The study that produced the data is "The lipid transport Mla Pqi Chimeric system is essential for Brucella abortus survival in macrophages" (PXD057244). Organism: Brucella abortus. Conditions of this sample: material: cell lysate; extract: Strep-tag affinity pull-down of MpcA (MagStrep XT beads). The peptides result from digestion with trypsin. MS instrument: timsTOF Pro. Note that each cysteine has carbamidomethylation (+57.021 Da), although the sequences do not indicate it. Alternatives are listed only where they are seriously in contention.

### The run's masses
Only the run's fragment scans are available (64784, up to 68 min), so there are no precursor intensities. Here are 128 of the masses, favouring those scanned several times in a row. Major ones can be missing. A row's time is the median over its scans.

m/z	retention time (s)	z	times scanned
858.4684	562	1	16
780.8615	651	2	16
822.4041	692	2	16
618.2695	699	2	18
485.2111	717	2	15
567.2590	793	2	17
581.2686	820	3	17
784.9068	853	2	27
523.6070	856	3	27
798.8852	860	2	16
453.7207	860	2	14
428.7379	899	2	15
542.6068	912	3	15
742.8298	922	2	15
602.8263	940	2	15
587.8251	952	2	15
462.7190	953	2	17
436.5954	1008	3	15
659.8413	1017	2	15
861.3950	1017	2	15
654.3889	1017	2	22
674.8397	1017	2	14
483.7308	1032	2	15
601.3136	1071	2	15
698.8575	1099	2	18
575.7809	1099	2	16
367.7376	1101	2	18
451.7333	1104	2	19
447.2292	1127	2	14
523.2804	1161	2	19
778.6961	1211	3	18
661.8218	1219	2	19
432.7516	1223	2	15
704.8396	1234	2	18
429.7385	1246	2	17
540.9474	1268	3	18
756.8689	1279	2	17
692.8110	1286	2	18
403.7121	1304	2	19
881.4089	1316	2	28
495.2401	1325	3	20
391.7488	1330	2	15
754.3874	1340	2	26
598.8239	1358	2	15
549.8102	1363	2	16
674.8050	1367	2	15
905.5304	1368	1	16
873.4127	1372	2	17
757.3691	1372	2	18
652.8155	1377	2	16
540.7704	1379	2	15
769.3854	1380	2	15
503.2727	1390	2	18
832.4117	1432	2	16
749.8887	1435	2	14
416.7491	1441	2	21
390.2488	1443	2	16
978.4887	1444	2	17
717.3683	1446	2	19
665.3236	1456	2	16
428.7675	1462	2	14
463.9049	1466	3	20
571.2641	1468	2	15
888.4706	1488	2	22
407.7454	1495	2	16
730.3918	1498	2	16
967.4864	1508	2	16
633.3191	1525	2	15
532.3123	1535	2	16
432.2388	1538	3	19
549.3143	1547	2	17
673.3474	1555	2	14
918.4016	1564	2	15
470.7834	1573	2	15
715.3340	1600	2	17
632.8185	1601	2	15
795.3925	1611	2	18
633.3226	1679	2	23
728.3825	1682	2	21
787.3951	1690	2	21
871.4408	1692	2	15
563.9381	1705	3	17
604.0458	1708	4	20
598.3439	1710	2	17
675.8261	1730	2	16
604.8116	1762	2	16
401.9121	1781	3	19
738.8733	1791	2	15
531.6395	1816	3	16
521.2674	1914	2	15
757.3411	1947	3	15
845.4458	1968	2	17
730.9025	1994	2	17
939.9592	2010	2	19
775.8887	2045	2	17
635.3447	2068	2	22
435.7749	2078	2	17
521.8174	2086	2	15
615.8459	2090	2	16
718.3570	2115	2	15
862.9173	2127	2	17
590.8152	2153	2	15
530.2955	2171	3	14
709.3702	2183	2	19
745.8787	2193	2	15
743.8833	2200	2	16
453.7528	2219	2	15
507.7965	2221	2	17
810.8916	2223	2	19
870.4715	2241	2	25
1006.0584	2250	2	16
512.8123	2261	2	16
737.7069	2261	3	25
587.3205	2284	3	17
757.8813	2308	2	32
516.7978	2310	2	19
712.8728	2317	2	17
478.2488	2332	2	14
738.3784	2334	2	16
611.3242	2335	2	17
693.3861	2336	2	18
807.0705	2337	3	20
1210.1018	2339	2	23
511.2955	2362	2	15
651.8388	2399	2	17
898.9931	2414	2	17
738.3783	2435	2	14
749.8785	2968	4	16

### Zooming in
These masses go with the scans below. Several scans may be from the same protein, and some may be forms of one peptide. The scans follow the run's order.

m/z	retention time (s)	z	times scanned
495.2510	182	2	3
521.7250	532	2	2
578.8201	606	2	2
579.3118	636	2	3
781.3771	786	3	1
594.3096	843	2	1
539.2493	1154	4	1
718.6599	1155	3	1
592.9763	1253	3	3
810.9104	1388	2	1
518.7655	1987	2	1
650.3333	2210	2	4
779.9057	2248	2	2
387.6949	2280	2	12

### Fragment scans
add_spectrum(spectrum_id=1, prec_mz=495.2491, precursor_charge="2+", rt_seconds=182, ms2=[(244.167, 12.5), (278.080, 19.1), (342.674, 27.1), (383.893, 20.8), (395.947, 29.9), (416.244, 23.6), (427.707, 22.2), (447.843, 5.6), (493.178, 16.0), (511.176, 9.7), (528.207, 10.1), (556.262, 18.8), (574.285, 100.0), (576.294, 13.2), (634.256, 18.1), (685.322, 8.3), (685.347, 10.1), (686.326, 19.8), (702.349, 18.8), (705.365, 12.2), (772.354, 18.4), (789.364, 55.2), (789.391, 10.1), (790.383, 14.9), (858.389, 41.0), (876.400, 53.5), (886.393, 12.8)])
Peaks accounted for: 244.167 -> y_2, 574.285 -> y_5, 702.349 -> y_6, 789.364 -> y_7, 876.400 -> y_8, 556.262 -> y_5-18, 685.322 -> y_6-17, 342.674 -> y_6-18(2+), 772.354 -> y_7-17, 858.389 -> y_8-18
What it could be:
1) LSSQENSPK - very strong, 99%
Source protein: Chaperone protein DnaJ (dnaJ, Q57AD6)

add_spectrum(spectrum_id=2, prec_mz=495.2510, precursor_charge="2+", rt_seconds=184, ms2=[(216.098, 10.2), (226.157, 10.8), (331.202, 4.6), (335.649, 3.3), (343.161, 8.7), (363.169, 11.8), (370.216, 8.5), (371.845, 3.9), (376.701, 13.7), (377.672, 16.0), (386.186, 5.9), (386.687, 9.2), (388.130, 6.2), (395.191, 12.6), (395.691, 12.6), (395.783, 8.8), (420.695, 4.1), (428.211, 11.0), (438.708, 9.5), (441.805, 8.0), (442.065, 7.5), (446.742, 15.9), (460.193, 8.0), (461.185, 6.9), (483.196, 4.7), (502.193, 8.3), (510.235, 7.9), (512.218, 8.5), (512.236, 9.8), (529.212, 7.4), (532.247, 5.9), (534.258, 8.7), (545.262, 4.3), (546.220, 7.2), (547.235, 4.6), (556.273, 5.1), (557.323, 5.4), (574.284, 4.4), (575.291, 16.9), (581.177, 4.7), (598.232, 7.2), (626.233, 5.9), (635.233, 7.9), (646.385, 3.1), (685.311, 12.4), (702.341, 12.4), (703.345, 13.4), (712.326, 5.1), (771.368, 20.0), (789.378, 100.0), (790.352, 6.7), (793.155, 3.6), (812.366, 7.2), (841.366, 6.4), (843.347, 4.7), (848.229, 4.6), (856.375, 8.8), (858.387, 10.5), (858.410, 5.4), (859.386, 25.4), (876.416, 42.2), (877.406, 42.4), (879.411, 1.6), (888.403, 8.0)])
The same precursor as scan 1 and at about the same time. The peaks in common include scan 1's y_5, y_6, y_7 and y_8.
Peaks accounted for: 331.202 -> y_3, 574.284 -> y_5, 702.341 -> y_6, 789.378 -> y_7, 395.191 -> y_7(2+), 876.416 -> y_8, 438.708 -> y_8(2+), 545.262 -> b_5, 226.157 -> y_2-18, 428.211 -> y_4-17, 556.273 -> y_5-18, 685.311 -> y_6-17, 343.161 -> y_6-17(2+), 771.368 -> y_7-18, 386.186 -> y_7-18(2+), 858.387 -> y_8-18, 859.386 -> y_8-17, 216.098 -> internal-SQ, 395.691 -> y_7(2+) 13C
What it could be:
1) LSSQENSPK - very strong, 99%
Source protein: Chaperone protein DnaJ (dnaJ, Q57AD6)

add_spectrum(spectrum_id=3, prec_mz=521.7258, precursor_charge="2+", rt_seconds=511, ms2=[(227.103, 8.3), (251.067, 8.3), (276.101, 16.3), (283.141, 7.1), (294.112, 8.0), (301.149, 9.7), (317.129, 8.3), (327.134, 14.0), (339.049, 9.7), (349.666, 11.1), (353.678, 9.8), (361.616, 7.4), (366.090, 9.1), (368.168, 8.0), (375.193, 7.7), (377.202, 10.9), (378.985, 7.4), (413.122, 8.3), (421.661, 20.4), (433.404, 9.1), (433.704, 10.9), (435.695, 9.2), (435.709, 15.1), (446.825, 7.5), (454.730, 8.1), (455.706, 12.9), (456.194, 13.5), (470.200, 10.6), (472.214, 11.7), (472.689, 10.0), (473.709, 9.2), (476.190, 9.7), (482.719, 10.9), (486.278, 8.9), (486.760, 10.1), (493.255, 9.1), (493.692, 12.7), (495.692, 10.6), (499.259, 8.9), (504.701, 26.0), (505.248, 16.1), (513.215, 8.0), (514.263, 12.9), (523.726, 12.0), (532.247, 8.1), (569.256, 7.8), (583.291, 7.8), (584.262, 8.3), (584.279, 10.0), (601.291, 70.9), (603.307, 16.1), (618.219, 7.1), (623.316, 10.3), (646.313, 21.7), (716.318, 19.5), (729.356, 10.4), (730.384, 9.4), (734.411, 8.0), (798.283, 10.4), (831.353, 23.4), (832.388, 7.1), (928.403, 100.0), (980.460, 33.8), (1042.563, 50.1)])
Peaks accounted for: 375.193 -> y_3, 601.291 -> y_5, 301.149 -> y_5(2+), 716.318 -> y_6, 831.353 -> y_7, 928.403 -> y_8, 327.134 -> b_3, 583.291 -> y_5-18, 584.262 -> y_5-17, 349.666 -> y_6-18(2+), 455.706 -> y_8-18(2+), 456.194 -> y_8-17(2+), 513.215 -> parent-17(2+)
What it could be:
1) NPDDPEAER - very strong, 99%
Source protein: Chaperone protein DnaJ (dnaJ, Q57AD6)

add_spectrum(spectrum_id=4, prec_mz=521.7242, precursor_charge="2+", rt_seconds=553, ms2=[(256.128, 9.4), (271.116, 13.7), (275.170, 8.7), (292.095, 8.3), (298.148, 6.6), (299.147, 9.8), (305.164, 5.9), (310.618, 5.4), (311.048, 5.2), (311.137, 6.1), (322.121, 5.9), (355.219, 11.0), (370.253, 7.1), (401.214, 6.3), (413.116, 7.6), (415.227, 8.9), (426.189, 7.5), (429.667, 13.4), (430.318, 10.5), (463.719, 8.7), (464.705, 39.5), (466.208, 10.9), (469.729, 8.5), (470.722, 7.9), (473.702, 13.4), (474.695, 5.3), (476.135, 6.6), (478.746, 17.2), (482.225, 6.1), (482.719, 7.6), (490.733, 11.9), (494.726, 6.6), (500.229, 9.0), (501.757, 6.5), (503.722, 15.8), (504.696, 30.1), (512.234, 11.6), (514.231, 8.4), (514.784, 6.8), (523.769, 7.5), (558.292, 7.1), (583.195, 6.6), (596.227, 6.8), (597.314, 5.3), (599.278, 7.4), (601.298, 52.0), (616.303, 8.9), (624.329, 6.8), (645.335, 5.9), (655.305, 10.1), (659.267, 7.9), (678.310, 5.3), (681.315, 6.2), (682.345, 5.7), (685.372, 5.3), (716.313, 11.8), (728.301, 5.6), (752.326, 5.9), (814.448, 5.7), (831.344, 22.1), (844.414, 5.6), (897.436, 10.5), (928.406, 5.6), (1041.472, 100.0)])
The same precursor as scan 3. Shared peaks include that scan's y_5, y_6, y_7 and y_8.
Peaks accounted for: 601.298 -> y_5, 716.313 -> y_6, 831.344 -> y_7, 928.406 -> y_8, 464.705 -> y_8(2+)
What it could be:
1) NPDDPEAER - very strong, 99%
Source protein: Chaperone protein DnaJ (dnaJ, Q57AD6)

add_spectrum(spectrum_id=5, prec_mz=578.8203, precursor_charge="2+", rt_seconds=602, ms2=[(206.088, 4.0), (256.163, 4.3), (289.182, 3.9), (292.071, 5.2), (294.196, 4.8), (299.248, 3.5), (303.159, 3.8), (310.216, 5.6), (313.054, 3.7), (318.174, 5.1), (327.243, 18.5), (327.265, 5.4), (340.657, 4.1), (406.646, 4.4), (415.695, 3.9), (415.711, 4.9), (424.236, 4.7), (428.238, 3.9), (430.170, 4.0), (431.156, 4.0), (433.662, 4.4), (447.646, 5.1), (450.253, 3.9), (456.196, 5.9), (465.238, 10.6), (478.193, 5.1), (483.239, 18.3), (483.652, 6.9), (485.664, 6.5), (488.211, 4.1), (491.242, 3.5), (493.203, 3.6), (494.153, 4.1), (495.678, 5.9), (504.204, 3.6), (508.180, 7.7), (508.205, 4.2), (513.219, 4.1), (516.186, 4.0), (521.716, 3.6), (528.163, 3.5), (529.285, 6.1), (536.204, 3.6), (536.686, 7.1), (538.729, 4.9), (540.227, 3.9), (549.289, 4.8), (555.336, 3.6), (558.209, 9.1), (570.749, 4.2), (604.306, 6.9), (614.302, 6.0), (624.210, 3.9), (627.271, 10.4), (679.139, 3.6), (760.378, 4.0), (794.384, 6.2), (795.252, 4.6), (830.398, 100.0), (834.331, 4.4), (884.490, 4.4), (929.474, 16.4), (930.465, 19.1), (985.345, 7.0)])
Peaks accounted for: 318.174 -> y_3, 604.306 -> y_6, 830.398 -> y_8, 415.711 -> y_8(2+), 929.474 -> y_9, 465.238 -> y_9(2+), 529.285 -> y_10(2+), 327.243 -> b_3, 310.216 -> b_3-17, 299.248 -> a_3, 627.271 -> internal-PEGTQN
What it could be:
1) VKVPEGTQNGK - very strong, 99%
Source protein: Chaperone protein DnaJ (dnaJ, Q57AD6)

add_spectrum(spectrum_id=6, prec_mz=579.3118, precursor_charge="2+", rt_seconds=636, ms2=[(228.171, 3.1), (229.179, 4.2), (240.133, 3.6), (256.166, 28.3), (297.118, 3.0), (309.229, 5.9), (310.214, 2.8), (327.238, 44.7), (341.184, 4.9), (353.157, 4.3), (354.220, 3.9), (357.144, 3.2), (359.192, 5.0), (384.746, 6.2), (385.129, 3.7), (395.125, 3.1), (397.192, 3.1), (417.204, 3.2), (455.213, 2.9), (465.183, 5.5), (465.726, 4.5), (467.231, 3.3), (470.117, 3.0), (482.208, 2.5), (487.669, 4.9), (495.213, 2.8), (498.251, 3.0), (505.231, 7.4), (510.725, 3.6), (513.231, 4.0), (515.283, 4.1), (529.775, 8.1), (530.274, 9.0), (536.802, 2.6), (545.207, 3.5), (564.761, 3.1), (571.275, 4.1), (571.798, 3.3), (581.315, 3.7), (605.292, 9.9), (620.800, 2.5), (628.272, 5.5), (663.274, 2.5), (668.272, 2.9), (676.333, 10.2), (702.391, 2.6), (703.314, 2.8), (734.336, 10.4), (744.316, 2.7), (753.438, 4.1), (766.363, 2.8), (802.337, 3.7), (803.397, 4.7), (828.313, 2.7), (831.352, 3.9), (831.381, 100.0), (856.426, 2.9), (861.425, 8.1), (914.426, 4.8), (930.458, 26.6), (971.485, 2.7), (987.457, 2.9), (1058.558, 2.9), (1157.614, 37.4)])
Compared with scan 5, this peptide measures about 0.98 Da heavier. Shared peaks include that scan's b_3. Moved by the same mass, divided by the ion's charge: that scan's y_6 to 605.292, y_8 to 831.381, y_9 to 930.458, y_9(2+) to 465.726, y_10(2+) to 529.775.
Peaks accounted for: 605.292 -> y_6, 734.336 -> y_7, 831.381 -> y_8, 930.458 -> y_9, 465.726 -> y_9(2+), 1058.558 -> y_10, 529.775 -> y_10(2+), 228.171 -> b_2, 327.238 -> b_3, 309.229 -> b_3-18, 310.214 -> b_3-17, 1157.614 -> parent, 513.231 -> internal-PEGTQ, 530.274 -> y_10(2+) 13C
What it could be:
1) VKVPEGTQN(deam)GK - moderate, 80%
2) VKVPEGTQ(deam)NGK - very weak, 20%
The site of the modification is ambiguous.
Source protein: Chaperone protein DnaJ (dnaJ, Q57AD6)

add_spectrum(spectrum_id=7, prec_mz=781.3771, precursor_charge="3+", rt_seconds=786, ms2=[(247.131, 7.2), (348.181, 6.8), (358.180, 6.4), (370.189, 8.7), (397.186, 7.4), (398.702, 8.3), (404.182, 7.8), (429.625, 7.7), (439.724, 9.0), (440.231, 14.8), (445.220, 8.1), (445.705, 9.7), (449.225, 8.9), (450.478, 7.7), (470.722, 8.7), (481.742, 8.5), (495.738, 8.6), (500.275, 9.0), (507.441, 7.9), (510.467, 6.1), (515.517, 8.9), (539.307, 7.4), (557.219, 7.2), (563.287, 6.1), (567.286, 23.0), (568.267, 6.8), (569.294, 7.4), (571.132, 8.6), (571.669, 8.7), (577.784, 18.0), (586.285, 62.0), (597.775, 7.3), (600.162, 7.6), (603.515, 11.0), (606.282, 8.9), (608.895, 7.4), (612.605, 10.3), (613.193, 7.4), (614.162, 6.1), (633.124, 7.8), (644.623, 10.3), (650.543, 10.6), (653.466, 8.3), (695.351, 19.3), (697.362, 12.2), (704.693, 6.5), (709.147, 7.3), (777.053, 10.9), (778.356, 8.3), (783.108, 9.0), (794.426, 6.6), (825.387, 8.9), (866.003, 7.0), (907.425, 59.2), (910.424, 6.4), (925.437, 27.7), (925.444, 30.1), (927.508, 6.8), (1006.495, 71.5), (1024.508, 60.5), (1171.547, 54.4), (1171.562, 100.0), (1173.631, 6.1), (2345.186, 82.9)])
Peaks accounted for: no ion series assigned
What it could be: none found

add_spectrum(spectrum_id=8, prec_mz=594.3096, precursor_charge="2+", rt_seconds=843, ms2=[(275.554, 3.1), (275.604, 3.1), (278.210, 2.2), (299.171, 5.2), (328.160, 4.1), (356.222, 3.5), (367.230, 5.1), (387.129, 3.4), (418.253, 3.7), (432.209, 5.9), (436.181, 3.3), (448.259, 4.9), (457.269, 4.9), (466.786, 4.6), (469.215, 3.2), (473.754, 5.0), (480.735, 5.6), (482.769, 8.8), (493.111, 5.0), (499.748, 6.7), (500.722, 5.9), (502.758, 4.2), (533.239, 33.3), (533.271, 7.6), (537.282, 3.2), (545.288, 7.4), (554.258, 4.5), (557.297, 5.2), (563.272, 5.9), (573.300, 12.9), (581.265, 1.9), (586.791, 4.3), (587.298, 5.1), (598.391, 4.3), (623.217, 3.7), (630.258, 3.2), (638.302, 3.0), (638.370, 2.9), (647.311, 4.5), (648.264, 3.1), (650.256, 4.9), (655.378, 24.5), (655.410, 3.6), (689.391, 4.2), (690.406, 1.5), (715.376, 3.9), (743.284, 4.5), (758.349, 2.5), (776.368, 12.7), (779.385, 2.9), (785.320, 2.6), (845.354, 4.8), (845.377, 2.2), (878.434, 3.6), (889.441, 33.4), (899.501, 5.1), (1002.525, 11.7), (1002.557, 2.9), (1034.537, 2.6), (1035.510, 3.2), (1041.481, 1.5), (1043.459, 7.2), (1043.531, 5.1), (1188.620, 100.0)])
Peaks accounted for: 436.181 -> y_3, 533.239 -> y_4, 648.264 -> y_5, 776.368 -> y_6, 889.441 -> y_7, 1002.525 -> y_8, 299.171 -> b_3, 655.378 -> b_6, 630.258 -> y_5-18, 758.349 -> y_6-18, 387.129 -> internal-PCE
What it could be:
1) GQIIKDPCEK - very strong, 99%
Source protein: Chaperone protein DnaJ (dnaJ, Q57AD6)

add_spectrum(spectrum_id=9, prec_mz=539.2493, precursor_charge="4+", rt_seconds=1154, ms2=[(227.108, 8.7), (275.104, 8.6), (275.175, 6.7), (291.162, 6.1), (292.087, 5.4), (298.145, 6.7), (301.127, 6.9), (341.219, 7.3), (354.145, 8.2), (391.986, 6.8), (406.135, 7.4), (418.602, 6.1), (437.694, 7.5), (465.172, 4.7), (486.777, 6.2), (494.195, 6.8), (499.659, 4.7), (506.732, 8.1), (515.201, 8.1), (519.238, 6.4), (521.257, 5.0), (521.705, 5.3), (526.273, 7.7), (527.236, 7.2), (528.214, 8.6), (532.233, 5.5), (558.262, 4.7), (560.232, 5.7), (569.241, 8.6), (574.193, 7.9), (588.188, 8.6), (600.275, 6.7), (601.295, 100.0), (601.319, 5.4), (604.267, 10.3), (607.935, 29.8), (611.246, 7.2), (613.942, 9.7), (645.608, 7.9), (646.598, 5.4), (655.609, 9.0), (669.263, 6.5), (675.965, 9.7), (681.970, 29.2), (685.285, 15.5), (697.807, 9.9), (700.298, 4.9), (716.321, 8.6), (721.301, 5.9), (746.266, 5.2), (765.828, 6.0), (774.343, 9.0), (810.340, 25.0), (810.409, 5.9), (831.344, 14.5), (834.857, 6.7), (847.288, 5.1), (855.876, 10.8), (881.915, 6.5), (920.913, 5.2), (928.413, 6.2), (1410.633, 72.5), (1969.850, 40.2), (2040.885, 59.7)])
Against scan 3, the neutral mass is about 1111.53 Da heavier. The peaks in common include that scan's y_5, y_6, y_7 and y_8.
Peaks accounted for: 601.295 -> y_5, 716.321 -> y_6, 831.344 -> y_7, 928.413 -> y_8, 1410.633 -> y_12, 774.343 -> y_13(2+), 855.876 -> y_14(2+), 1969.850 -> y_16, 2040.885 -> y_17, 765.828 -> y_13-17(2+), 301.127 -> internal-YH, 560.232 -> internal-MQYH
What it could be:
1) LAMQYHPDRNPDDPEAER - very strong, 99%
Source protein: Chaperone protein DnaJ (dnaJ, Q57AD6)

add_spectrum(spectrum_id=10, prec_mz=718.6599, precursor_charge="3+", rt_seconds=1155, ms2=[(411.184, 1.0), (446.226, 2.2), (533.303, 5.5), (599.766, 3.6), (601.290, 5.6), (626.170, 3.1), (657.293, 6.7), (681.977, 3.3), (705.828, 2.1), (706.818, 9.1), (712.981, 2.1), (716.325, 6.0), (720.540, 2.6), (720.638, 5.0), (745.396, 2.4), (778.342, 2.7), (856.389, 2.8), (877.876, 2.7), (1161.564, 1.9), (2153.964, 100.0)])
Peaks accounted for: 601.290 -> y_5, 716.325 -> y_6, 599.766 -> y_10(2+), 657.293 -> y_11(2+), 705.828 -> y_12(2+), 712.981 -> parent-17(3+), 2153.964 -> parent
What it could be:
1) LAMQYHPDRNPDDPEAER - strong, 90%
Source protein: Chaperone protein DnaJ (dnaJ, Q57AD6)

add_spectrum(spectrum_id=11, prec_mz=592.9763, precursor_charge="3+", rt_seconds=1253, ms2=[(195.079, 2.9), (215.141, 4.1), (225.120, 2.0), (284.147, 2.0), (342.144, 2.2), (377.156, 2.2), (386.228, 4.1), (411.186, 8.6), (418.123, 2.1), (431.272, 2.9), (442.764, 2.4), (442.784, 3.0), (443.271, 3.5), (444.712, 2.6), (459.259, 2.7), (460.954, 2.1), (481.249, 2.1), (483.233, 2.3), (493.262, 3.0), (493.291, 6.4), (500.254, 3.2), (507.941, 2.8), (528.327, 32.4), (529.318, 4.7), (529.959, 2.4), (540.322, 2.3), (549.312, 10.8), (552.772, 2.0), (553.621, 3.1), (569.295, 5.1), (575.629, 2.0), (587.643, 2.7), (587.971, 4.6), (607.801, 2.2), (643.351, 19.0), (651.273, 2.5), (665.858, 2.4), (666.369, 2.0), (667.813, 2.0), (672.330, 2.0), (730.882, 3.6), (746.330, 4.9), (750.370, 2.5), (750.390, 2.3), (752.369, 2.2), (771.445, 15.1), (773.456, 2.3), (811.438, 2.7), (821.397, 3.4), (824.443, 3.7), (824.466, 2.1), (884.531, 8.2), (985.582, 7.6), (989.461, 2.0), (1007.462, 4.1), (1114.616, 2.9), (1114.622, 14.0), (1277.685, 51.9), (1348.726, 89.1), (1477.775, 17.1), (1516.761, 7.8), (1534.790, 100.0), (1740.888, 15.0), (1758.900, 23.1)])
Peaks accounted for: 431.272 -> y_3, 528.327 -> y_4, 643.351 -> y_5, 771.445 -> y_6, 386.228 -> y_6(2+), 884.531 -> y_7, 442.764 -> y_7(2+), 985.582 -> y_8, 493.291 -> y_8(2+), 1114.622 -> y_9, 1277.685 -> y_10, 1348.726 -> y_11, 1477.775 -> y_12, 493.262 -> y_12(3+), 1534.790 -> y_13, 824.443 -> y_14(2+), 549.312 -> y_9-17(2+), 665.858 -> y_11-18(2+), 730.882 -> y_12-17(2+), 1516.761 -> y_13-18, 225.120 -> b_2-18, 411.186 -> b_4-18, 215.141 -> a_2
What it could be:
1) EIGEAYETLKDPQKR - very strong, 99%
Source protein: Chaperone protein DnaJ (dnaJ, Q57AD6)

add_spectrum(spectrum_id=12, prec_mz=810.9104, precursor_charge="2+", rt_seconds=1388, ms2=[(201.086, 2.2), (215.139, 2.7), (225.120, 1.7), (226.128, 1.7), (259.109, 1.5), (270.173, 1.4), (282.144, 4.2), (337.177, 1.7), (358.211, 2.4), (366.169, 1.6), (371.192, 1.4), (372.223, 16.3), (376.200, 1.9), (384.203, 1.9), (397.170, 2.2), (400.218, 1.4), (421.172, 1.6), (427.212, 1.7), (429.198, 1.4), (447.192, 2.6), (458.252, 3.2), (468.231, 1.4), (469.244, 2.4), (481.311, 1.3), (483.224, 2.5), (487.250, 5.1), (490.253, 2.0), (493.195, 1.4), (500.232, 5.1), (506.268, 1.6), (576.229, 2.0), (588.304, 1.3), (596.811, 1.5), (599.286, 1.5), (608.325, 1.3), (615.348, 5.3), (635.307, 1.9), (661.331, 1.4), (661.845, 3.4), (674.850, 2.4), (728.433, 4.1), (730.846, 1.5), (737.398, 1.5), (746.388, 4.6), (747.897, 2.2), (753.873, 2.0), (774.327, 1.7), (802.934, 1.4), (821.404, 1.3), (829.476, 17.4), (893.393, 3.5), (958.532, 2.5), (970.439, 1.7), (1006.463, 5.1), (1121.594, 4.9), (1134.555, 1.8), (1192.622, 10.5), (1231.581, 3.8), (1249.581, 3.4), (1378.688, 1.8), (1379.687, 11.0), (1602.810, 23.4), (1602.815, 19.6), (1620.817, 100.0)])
Compared with scan 11, this peptide measures about 156.10 Da lighter. Moved by the same mass: scan 11's y_4 to 372.223 (y_3 here), y_5 to 487.250 (y_4 here), y_6 to 615.348 (y_5 here), y_7 to 728.433 (y_6 here), y_8 to 829.476 (y_7 here).
Peaks accounted for: 372.223 -> y_3, 487.250 -> y_4, 615.348 -> y_5, 728.433 -> y_6, 829.476 -> y_7, 958.532 -> y_8, 1121.594 -> y_9, 1192.622 -> y_10, 596.811 -> y_10(2+), 661.331 -> y_11(2+), 1378.688 -> y_12, 746.388 -> y_13(2+), 429.198 -> b_4, 500.232 -> b_5, 893.393 -> b_8, 1006.463 -> b_9, 1134.555 -> b_10, 1249.581 -> b_11, 469.244 -> y_4-18, 588.304 -> y_10-17(2+), 225.120 -> b_2-18, 282.144 -> b_3-18, 774.327 -> b_7-18, 1231.581 -> b_11-18, 215.139 -> a_2, 1620.817 -> parent, 371.192 -> internal-IGEA, 421.172 -> internal-GEAY, 493.195 -> internal-EAYE
What it could be:
1) EIGEAYETLKDPQK - very strong, 99%
Source protein: Chaperone protein DnaJ (dnaJ, Q57AD6)

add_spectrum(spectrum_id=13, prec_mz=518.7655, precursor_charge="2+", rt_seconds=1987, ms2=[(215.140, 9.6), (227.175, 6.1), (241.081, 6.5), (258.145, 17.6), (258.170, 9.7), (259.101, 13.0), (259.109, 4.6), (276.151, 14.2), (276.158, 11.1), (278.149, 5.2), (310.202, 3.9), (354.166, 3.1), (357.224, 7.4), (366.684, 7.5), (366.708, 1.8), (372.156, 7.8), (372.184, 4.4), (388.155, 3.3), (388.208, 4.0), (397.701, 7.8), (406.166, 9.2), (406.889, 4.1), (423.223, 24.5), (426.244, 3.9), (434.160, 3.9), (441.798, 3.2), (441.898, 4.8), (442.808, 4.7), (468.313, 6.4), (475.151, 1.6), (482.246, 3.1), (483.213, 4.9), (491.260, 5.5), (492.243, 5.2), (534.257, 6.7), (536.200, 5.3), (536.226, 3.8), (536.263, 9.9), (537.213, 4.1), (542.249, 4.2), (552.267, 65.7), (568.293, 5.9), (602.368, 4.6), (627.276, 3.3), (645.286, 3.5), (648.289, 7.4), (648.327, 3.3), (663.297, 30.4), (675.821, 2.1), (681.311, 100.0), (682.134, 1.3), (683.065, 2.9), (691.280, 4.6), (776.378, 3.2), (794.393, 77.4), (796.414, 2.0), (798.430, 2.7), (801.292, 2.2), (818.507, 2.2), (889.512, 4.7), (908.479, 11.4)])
Peaks accounted for: 276.158 -> y_2, 423.223 -> y_3, 552.267 -> y_4, 681.311 -> y_5, 794.393 -> y_6, 397.701 -> y_6(2+), 258.145 -> y_2-18, 534.257 -> y_4-18, 663.297 -> y_5-18, 776.378 -> y_6-18, 215.140 -> a_2, 227.175 -> internal-LL
What it could be:
1) ELLEEFEK - very strong, 99%
Source protein: Chaperone protein DnaJ (dnaJ, Q57AD6)

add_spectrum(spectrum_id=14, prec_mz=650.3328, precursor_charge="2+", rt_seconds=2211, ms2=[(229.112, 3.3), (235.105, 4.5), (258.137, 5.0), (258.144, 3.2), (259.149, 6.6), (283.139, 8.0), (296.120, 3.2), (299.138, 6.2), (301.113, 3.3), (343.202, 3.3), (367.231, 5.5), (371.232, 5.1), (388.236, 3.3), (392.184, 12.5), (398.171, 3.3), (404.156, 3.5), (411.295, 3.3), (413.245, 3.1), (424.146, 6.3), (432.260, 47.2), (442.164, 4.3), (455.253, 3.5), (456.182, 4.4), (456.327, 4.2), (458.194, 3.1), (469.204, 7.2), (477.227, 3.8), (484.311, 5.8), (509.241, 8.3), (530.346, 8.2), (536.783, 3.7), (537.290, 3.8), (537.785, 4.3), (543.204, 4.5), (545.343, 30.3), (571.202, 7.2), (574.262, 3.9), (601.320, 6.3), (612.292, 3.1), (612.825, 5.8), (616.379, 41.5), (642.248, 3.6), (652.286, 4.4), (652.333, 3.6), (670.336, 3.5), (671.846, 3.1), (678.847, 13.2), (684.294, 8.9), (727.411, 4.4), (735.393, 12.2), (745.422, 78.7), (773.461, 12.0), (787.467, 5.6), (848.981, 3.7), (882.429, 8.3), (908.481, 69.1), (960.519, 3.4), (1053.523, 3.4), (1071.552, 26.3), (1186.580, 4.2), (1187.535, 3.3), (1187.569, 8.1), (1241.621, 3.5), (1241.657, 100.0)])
Peaks accounted for: 432.260 -> y_4, 545.343 -> y_5, 616.379 -> y_6, 745.422 -> y_7, 908.481 -> y_8, 1071.552 -> y_9, 1186.580 -> y_10, 392.184 -> b_3, 684.294 -> b_5, 727.411 -> y_7-18, 258.144 -> internal-GVT, 371.232 -> internal-LGVT, 442.164 -> internal-DYY, 456.182 -> internal-YYE
What it could be:
1) IDYYEALGVTR - very strong, 99%
Source protein: Chaperone protein DnaJ (dnaJ, Q57AD6)

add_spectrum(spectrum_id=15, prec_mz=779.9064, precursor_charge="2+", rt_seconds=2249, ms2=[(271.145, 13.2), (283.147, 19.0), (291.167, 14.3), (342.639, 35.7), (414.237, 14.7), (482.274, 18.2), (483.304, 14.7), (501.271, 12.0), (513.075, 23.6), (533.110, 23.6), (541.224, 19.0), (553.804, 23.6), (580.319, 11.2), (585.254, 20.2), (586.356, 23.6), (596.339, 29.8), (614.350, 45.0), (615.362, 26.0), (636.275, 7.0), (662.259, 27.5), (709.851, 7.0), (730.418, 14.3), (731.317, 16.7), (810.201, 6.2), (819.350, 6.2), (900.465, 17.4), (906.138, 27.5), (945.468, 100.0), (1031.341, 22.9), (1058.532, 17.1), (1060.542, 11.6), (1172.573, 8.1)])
Peaks accounted for: 945.468 -> y_9, 1058.532 -> y_10, 1172.573 -> y_11, 501.271 -> b_5, 614.350 -> b_6, 596.339 -> b_6-18, 586.356 -> a_6, 414.237 -> internal-LSVN
What it could be:
1) SLSVNIPTGIEDGTR - weak, 60%
Source protein: Chaperone protein DnaJ (dnaJ, Q57AD6), if the peptide is right

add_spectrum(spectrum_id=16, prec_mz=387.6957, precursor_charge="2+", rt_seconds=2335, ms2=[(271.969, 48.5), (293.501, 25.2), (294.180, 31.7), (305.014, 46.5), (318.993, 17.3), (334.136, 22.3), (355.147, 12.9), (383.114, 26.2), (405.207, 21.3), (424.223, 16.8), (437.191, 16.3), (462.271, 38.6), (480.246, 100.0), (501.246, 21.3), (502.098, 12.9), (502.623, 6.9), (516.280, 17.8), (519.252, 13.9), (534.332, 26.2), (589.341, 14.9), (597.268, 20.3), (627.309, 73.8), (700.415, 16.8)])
Peaks accounted for: no ion series assigned
What it could be: not identified

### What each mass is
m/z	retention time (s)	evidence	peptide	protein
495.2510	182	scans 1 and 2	LSSQENSPK	dnaJ
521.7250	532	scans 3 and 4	NPDDPEAER	dnaJ
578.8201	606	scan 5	VKVPEGTQNGK	dnaJ
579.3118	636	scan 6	VKVPEGTQN(deam)GK (site uncertain)	dnaJ
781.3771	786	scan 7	not assigned	-
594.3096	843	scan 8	GQIIKDPCEK	dnaJ
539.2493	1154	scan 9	LAMQYHPDRNPDDPEAER	dnaJ
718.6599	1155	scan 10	LAMQYHPDRNPDDPEAER	dnaJ
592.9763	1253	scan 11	EIGEAYETLKDPQKR	dnaJ
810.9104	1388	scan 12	EIGEAYETLKDPQK	dnaJ
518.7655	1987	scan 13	ELLEEFEK	dnaJ
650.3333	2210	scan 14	IDYYEALGVTR	dnaJ
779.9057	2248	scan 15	SLSVNIPTGIEDGTR (uncertain)	dnaJ, if the peptide is right
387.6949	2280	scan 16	not assigned	-

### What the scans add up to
- Scans 1, 2, 3, 4, 5, 6, 8, 9, 10, 11, 12, 13 and 14: 9 peptides of Chaperone protein DnaJ (dnaJ, Q57AD6). These scans cover residues 3-13, 27-44, 48-62, 194-203, 296-306 and 344-360 of its 377 residues. Scan 15 may belong here too.